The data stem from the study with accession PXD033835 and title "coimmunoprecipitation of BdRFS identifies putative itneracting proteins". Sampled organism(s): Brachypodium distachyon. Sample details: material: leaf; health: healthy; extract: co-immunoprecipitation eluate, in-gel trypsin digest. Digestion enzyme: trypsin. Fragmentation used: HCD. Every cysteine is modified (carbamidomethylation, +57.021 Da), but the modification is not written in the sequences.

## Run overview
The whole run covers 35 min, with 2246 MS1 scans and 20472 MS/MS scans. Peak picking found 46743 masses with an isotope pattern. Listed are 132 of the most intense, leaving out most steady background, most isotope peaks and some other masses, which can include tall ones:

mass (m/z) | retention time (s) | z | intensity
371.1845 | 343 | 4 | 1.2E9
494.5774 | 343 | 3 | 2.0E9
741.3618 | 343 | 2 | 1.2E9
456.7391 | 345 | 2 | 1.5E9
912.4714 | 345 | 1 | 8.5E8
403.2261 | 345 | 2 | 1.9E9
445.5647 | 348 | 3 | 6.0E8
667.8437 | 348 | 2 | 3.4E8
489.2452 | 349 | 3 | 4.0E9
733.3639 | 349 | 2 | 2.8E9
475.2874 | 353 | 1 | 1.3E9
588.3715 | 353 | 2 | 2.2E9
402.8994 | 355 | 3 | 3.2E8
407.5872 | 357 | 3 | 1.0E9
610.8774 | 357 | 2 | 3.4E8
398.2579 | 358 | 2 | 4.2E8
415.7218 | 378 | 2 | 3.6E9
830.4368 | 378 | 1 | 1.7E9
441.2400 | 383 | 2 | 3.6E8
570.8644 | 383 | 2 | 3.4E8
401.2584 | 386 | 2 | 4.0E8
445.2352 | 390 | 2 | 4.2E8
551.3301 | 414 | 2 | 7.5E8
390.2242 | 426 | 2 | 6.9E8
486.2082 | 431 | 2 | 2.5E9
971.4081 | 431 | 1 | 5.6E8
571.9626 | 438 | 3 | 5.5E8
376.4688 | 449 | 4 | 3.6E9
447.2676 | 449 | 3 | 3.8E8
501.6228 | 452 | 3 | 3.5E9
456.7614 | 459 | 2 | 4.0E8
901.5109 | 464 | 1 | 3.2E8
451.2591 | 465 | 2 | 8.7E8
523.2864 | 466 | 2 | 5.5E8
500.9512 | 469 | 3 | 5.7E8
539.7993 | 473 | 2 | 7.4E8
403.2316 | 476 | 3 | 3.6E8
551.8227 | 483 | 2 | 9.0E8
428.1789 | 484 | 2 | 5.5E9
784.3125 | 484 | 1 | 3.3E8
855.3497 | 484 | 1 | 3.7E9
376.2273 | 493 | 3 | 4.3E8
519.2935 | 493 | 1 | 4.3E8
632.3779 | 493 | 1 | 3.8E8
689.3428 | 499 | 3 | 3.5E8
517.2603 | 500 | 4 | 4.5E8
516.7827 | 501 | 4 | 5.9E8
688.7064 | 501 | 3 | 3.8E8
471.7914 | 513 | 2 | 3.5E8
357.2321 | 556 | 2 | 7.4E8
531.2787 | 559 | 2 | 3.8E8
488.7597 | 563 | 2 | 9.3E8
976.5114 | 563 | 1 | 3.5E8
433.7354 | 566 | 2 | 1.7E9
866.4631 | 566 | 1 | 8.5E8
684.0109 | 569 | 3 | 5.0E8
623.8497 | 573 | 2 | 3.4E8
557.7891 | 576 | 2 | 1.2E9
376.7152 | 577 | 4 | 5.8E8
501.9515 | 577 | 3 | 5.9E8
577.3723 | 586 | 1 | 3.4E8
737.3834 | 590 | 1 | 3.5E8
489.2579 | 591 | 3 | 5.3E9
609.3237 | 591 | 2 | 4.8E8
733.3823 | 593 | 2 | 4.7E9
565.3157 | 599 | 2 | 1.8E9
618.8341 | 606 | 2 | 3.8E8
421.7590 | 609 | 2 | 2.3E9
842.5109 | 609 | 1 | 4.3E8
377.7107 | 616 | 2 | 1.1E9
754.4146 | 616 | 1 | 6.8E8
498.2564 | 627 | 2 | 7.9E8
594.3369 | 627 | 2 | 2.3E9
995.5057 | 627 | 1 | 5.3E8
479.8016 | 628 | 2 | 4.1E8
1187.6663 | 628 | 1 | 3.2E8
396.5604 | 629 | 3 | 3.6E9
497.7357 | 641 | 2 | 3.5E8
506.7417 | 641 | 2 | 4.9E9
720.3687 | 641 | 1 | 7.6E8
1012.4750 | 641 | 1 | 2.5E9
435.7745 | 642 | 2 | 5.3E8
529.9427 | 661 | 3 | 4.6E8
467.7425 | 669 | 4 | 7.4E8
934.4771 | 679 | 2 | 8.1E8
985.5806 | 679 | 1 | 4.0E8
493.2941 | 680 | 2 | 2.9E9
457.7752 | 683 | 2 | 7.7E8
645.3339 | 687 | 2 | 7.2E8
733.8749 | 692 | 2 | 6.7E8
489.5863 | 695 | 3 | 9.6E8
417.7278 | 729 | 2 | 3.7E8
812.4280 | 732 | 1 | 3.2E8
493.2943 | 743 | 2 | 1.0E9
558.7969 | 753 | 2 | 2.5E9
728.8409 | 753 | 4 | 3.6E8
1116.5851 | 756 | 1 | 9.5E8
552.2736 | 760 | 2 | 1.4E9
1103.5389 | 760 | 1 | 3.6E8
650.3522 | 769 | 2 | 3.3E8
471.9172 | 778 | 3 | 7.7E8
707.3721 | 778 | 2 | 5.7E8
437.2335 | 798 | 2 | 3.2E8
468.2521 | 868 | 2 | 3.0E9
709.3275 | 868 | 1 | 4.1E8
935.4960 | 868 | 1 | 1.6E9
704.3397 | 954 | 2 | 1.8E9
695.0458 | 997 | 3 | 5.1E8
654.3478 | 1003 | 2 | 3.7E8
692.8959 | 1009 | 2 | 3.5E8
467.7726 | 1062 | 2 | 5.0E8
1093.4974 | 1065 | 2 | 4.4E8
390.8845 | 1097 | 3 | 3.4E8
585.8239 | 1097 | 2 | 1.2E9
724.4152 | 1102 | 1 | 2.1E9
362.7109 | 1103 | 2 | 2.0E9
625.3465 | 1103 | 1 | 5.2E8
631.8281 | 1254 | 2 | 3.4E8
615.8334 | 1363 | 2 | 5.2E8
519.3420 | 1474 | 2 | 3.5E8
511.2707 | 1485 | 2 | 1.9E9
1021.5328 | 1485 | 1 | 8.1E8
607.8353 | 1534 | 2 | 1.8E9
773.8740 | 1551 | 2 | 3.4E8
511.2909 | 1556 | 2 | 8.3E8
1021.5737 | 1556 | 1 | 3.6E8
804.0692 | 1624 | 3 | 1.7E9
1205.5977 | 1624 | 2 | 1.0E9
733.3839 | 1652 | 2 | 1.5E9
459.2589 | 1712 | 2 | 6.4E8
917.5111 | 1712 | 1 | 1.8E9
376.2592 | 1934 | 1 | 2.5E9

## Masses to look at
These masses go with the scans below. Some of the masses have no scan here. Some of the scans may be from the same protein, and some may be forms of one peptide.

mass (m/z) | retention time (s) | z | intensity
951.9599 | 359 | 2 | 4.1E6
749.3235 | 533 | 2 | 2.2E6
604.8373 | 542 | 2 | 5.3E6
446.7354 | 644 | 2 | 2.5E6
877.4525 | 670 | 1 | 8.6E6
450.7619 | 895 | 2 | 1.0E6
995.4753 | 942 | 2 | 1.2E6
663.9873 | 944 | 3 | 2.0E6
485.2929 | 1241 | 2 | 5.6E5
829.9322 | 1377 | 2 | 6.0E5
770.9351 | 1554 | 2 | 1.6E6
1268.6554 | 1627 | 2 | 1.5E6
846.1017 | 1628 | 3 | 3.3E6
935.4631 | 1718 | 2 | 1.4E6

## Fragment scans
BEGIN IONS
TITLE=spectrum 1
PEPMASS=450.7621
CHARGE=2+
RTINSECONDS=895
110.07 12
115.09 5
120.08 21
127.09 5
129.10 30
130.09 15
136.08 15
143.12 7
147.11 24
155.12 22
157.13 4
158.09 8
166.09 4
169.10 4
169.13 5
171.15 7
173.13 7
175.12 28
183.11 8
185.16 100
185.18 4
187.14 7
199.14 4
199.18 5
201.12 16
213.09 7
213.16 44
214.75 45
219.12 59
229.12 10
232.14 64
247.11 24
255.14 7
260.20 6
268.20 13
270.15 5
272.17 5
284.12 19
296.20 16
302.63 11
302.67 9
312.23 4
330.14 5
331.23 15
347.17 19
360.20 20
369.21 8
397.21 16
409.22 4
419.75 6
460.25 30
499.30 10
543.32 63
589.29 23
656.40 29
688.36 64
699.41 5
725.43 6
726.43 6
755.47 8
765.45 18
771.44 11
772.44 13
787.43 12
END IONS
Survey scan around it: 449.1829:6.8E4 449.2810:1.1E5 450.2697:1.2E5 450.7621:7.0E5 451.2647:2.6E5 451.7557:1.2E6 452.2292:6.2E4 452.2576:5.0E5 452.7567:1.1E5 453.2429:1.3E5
Proposed peptide: VLVLEDGR
Estimated probability: 65%
Lower-ranked matches: another sequence or form, 35%
Assignments: 175.12: y1, 232.14: y2, 347.17: y3, 589.29: y5, 688.36: y6, 213.16: b2, 312.23: b3, 158.09: y1-17, 330.14: y3-17, 185.16: a2
Another precursor seems to contribute: M[Oxidation]VIPDALK [z=2] - 147.11: y1, 247.11: b2, 260.20: y2, 331.23: y3, 360.20: b3, 543.32: y5, 656.40: y6, 755.47: y7

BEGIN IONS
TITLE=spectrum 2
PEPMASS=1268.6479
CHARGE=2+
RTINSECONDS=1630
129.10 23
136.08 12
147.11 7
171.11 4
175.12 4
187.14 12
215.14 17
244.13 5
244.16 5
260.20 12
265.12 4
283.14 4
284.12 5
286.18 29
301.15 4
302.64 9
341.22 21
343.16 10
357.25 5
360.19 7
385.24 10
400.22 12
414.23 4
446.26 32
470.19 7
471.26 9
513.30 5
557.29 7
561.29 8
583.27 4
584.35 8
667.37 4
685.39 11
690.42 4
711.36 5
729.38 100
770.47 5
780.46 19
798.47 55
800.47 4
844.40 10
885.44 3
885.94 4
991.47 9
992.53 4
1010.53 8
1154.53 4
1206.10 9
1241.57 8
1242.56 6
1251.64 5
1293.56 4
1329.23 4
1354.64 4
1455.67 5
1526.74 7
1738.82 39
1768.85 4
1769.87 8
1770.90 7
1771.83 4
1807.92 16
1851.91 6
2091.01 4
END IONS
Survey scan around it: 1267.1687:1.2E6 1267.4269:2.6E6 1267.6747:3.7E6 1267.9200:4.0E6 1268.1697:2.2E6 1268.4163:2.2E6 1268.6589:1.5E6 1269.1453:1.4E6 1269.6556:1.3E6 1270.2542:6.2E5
Proposed peptide: TIAVGDKLPDATLSYFDPADGELK
Estimated probability: 99%
Assignments: 147.11: y1, 260.20: y2, 446.26: y4, 561.29: y5, 729.38: y7, 844.40: y8, 991.47: y9, 1154.53: y10, 1241.57: y11, 1354.64: y12, 1455.67: y13, 1526.74: y14, 1738.82: y16, 1851.91: y17, 215.14: b2, 286.18: b3, 385.24: b4, 557.29: b6, 685.39: b7, 798.47: b8, 1807.92: b17, 2091.01: b20, 129.10: y1-18, 711.36: y7-18, 667.37: b7-18, 780.46: b8-18, 992.53: b10-18, 187.14: a2, 171.11: internal AV, 244.13: internal DK, 284.12: internal PDA, 301.15: internal GDK, 341.22: internal IAVG, 343.16: internal AVGD, 400.22: internal VGDK, 414.23: internal GDKL, 470.19: internal PADGE, 583.27: internal PADGEL, 136.08: Imm-Y

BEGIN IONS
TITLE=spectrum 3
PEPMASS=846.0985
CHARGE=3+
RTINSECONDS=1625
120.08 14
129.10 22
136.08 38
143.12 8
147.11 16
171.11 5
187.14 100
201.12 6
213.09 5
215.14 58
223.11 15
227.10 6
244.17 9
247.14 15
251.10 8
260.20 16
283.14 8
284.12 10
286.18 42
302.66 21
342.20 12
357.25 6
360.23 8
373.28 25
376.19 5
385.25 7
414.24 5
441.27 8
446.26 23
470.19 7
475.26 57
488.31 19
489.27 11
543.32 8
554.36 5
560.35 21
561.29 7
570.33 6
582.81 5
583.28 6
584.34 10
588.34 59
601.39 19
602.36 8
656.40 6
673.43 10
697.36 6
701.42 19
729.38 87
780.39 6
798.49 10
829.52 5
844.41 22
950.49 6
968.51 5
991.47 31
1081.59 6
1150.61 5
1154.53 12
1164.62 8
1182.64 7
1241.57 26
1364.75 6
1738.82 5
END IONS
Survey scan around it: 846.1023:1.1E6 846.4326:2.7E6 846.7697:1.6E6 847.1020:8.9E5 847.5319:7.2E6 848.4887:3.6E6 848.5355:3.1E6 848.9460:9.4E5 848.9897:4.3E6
Same neutral mass as scan 2, at another charge and at about the same time. The peaks in common include scan 2's y4, y5, y7, y8, y9, y10, y11 and y16.
Proposed peptide: TIAVGDKLPDATLSYFDPADGELK
Estimated probability: 99%
Assignments: 147.11: y1, 260.20: y2, 446.26: y4, 561.29: y5, 729.38: y7, 844.41: y8, 991.47: y9, 1154.53: y10, 1241.57: y11, 1738.82: y16, 215.14: b2, 286.18: b3, 385.25: b4, 1081.59: b11, 1182.64: b12, 129.10: y1-18, 1164.62: b12-18, 582.81: b12-18^2, 1364.75: b14-18, 187.14: a2, 357.25: a4, 143.12: internal AV-28, 171.11: internal AV, 201.12: internal LS, 213.09: internal PD, 223.11: internal SY-28, 251.10: internal SY, 284.12: internal PDA, 414.24: internal GDKL, 470.19: internal PADGE, 120.08: Imm-F, 136.08: Imm-Y

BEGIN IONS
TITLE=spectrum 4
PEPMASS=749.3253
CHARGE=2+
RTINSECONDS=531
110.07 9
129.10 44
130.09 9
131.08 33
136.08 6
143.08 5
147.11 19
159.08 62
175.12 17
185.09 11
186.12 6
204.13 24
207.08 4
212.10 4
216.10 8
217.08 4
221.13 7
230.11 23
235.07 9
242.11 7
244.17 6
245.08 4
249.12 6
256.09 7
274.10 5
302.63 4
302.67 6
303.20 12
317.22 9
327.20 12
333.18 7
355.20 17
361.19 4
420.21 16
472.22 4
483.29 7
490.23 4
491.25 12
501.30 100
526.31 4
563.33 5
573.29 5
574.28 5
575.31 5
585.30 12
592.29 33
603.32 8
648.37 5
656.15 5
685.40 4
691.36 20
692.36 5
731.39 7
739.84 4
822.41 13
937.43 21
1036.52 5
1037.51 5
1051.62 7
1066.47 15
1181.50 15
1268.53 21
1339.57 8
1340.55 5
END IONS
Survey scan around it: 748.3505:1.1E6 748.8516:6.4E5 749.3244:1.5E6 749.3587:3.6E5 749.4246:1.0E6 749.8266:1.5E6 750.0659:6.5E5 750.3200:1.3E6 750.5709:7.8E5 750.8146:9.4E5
Proposed peptide: SAASDEDMVTASGEK
Estimated probability: 98%
Assignments: 147.11: y1, 333.18: y3, 420.21: y4, 491.25: y5, 592.29: y6, 691.36: y7, 822.41: y8, 937.43: y9, 1066.47: y10, 1181.50: y11, 1268.53: y12, 1339.57: y13, 159.08: b2, 230.11: b3, 129.10: y1-18, 130.09: y1-17, 574.28: y6-18, 212.10: b3-18, 131.08: a2, 143.08: internal AA, 216.10: internal ASG, 217.08: internal DE-28, 245.08: internal DE, 256.09: internal ASD-18, 274.10: internal ASD

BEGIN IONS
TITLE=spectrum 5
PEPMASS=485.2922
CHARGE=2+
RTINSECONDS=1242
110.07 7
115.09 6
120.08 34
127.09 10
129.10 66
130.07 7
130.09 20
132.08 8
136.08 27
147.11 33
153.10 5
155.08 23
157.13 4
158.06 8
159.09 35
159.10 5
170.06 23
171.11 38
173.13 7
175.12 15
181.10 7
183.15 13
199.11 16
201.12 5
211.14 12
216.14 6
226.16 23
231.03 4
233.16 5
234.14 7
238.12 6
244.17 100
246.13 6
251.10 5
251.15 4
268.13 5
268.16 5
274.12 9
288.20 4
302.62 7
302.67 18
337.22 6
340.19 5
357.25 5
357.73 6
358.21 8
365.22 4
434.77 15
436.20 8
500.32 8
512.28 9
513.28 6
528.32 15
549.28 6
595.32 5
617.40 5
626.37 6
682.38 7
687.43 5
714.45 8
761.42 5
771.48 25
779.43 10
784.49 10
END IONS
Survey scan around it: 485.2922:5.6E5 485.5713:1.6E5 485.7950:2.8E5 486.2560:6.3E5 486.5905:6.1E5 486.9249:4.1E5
Proposed peptide: TPGPLFIPK
Estimated probability: 99%
Assignments: 147.11: y1, 244.17: y2, 357.25: y3, 617.40: y5, 714.45: y6, 357.73: y6^2, 771.48: y7, 434.77: y8^2, 199.11: b2, 129.10: y1-18, 130.09: y1-17, 226.16: y2-18, 181.10: b2-18, 238.12: b3-18, 595.32: b6-18, 171.11: a2, 268.16: internal GPL, 358.21: internal PLF, 365.22: internal PGPL, 512.28: internal PGPLF, 120.08: Imm-F
Another precursor seems to contribute: KFCLEPTSFTVK [z=3] - 436.20: b3, 549.28: b4, 682.38: y6, 779.43: y7

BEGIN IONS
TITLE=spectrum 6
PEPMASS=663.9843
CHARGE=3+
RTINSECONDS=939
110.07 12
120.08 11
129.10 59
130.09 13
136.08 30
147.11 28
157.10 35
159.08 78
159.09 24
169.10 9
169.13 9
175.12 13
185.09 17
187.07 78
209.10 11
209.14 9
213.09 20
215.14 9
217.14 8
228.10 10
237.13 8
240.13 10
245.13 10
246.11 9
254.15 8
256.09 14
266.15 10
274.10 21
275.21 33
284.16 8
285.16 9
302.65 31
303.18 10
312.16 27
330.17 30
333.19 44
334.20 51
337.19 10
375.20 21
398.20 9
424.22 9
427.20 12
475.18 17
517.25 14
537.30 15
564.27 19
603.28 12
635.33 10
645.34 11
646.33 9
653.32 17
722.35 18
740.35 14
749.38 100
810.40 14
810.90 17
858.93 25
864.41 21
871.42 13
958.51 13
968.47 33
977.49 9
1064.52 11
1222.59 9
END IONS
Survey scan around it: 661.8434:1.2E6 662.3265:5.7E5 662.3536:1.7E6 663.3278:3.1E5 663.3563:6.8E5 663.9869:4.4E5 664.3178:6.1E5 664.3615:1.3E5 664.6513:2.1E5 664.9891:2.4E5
Proposed peptide: DASPPAASASASLDPDFDKK
Estimated probability: 99%
Assignments: 147.11: y1, 275.21: y2, 537.30: y4, 749.38: y6, 375.20: y6^2, 864.41: y7, 977.49: y8, 1064.52: y9, 1222.59: y11, 810.40: y16^2, 858.93: y17^2, 187.07: b2, 274.10: b3, 129.10: y1-18, 130.09: y1-17, 256.09: b3-18, 159.08: a2, 246.11: a3, 157.10: internal SP-28, 169.10: internal PA, 185.09: internal SP, 213.09: internal DP, 240.13: internal PAA, 266.15: internal PPA, 337.19: internal PPAA, 398.20: internal PAASA, 424.22: internal PPAAS, 603.28: internal PDFDK, 120.08: Imm-F, 810.90: y16^2 isotope

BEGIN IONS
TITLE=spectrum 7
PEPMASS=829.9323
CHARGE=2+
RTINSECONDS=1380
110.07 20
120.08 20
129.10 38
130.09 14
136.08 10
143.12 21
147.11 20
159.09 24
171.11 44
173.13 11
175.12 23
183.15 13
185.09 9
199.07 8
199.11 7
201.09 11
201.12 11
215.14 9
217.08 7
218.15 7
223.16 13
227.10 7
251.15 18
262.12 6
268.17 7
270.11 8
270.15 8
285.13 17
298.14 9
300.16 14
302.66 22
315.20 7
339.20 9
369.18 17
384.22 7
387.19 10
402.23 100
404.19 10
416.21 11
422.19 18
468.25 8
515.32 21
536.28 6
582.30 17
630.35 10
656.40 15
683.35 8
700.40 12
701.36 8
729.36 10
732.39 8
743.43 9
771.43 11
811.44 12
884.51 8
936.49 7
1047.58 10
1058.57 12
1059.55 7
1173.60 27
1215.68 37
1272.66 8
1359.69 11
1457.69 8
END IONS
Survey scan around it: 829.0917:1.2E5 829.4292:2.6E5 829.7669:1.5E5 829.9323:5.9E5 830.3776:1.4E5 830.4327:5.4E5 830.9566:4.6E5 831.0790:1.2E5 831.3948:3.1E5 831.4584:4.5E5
Proposed peptide: VAESVDDLSLDIPSAK
Estimated probability: 99%
Assignments: 147.11: y1, 218.15: y2, 402.23: y4, 515.32: y5, 630.35: y6, 743.43: y7, 1058.57: y10, 1173.60: y11, 1272.66: y12, 1359.69: y13, 171.11: b2, 300.16: b3, 387.19: b4, 129.10: y1-18, 130.09: y1-17, 201.12: y2-17, 384.22: y4-18, 369.18: b4-18, 468.25: b5-18, 143.12: a2

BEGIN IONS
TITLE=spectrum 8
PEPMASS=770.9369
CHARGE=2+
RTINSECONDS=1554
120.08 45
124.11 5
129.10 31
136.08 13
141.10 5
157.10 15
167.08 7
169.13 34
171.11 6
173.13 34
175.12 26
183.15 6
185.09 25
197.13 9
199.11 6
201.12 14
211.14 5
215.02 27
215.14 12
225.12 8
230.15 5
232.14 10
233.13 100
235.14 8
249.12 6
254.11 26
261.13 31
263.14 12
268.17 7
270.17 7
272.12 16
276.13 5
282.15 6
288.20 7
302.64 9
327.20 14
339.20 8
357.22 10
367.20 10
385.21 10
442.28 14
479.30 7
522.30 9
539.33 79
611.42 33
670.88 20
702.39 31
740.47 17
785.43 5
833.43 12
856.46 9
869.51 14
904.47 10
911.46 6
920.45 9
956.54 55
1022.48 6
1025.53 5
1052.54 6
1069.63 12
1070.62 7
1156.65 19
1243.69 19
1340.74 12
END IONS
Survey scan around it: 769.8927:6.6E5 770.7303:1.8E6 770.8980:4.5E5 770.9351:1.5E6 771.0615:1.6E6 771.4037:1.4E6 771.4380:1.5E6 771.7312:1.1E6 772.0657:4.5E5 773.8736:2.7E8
Proposed peptide: SLPSSLSEEPLLIR
Estimated probability: 99%
Assignments: 175.12: y1, 288.20: y2, 611.42: y5, 740.47: y6, 869.51: y7, 956.54: y8, 1069.63: y9, 1156.65: y10, 1243.69: y11, 1340.74: y12, 670.88: y12^2, 201.12: b2, 385.21: b4, 367.20: b4-18, 173.13: a2, 357.22: a4, 254.11: internal PSS-18, 272.12: internal PSS

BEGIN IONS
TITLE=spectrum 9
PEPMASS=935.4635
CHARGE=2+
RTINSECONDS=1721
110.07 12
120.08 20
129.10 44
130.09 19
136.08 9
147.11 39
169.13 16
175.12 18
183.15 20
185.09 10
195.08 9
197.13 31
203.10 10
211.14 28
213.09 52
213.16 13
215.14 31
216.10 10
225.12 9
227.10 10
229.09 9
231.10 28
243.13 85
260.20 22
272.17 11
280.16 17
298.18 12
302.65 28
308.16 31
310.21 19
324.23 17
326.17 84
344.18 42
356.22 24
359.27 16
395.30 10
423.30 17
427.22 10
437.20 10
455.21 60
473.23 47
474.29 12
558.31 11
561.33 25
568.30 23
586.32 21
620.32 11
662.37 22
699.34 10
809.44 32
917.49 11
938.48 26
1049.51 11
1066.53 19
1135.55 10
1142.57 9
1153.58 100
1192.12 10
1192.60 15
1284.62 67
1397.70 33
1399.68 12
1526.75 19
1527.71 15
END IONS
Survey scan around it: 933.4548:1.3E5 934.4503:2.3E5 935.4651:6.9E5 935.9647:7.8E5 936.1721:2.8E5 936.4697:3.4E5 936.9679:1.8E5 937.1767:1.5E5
Proposed peptide: ETLELMSQEFTSDVIK
Estimated probability: 99%
Assignments: 147.11: y1, 260.20: y2, 359.27: y3, 474.29: y4, 561.33: y5, 662.37: y6, 809.44: y7, 938.48: y8, 1066.53: y9, 1153.58: y10, 1284.62: y11, 1397.70: y12, 1526.75: y13, 231.10: b2, 344.18: b3, 473.23: b4, 586.32: b5, 129.10: y1-18, 130.09: y1-17, 1049.51: y9-17, 213.09: b2-18, 326.17: b3-18, 455.21: b4-18, 568.30: b5-18, 699.34: b6-18, 203.10: a2, 558.31: a5, 197.13: internal TL-18, 213.16: internal VI, 215.14: internal TL, 216.10: internal SQ, 225.12: internal LE-18, 243.13: internal LE, 356.22: internal LEL, 120.08: Imm-F

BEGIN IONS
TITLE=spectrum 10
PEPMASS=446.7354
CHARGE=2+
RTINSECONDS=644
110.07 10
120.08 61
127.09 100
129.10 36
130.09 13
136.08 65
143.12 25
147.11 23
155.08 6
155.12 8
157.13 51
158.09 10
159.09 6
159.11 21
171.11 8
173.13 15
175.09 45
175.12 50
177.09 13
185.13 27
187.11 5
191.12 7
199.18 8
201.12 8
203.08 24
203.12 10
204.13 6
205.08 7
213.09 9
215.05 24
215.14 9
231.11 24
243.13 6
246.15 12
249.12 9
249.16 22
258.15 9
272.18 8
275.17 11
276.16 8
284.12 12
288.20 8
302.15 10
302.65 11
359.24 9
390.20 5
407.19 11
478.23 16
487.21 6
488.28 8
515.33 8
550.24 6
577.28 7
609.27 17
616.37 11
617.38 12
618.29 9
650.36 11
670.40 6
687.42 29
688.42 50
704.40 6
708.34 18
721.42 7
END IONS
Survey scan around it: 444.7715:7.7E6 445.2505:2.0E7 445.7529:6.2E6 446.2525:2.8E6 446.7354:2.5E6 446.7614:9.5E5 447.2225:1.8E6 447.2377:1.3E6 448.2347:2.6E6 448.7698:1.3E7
Proposed peptide: ALVMAMEK
Estimated probability: 99%
Assignments: 147.11: y1, 276.16: y2, 407.19: y3, 478.23: y4, 609.27: y5, 708.34: y6, 185.13: b2, 129.10: y1-18, 130.09: y1-17, 258.15: y2-18, 157.13: a2

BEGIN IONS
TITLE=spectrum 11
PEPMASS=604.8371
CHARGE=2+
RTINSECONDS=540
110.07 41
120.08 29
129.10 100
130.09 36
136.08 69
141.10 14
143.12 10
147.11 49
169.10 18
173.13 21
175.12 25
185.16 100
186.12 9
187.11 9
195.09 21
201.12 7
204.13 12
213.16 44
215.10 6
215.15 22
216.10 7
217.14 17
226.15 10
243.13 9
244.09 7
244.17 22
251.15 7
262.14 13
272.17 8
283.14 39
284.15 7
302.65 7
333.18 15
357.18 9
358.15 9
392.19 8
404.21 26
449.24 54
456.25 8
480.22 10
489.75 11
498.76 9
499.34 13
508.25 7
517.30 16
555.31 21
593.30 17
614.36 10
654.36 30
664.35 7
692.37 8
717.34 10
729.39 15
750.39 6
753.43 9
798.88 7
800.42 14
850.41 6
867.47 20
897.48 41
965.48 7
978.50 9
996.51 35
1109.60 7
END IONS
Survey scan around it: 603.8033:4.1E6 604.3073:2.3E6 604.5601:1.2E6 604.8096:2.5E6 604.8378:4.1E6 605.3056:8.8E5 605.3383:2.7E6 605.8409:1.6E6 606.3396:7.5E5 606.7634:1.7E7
Proposed peptide: no reliable match

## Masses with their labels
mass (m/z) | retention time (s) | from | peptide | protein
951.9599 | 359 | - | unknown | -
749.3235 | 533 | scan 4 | SAASDEDMVTASGEK | MI domain-containing protein (I1IYZ0)
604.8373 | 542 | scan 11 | unknown | -
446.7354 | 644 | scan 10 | ALVMAMEK | MI domain-containing protein (I1IYZ0)
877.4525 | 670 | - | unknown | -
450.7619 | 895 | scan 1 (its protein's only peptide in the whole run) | VLVLEDGR (uncertain) | Plastid division protein PDV2 (A0A2K2DS19), if the peptide is right (rests on one peptide)
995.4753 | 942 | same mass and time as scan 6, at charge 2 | DASPPAASASASLDPDFDKK | 4-hydroxy-3-methylbut-2-enyl diphosphate reductase (I1GNN3)
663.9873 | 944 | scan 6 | DASPPAASASASLDPDFDKK | 4-hydroxy-3-methylbut-2-enyl diphosphate reductase (I1GNN3)
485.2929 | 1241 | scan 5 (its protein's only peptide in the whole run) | TPGPLFIPK | soluble epoxide hydrolase (A0A0Q3JLG8) (rests on one peptide)
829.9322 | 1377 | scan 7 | VAESVDDLSLDIPSAK | MI domain-containing protein (I1IYZ0)
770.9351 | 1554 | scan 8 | SLPSSLSEEPLLIR | Uroporphyrinogen decarboxylase (A0A0Q3KCU5)
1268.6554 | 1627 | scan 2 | TIAVGDKLPDATLSYFDPADGELK | Glutaredoxin-dependent peroxiredoxin (I1HY81)
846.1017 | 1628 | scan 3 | TIAVGDKLPDATLSYFDPADGELK | Glutaredoxin-dependent peroxiredoxin (I1HY81)
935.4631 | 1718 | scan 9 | ETLELMSQEFTSDVIK | 4-hydroxy-3-methylbut-2-enyl diphosphate reductase (I1GNN3)

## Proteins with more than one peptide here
- Scans 4, 7 and 10: 3 peptides of MI domain-containing protein (LOC100824453, I1IYZ0). These scans cover residues 329-344, 367-381 and 588-595 of its 665 residues.
- Scans 6 and 9: 2 peptides of 4-hydroxy-3-methylbut-2-enyl diphosphate reductase (LOC100825558, I1GNN3). These scans cover residues 40-59 and 81-96 of its 465 residues.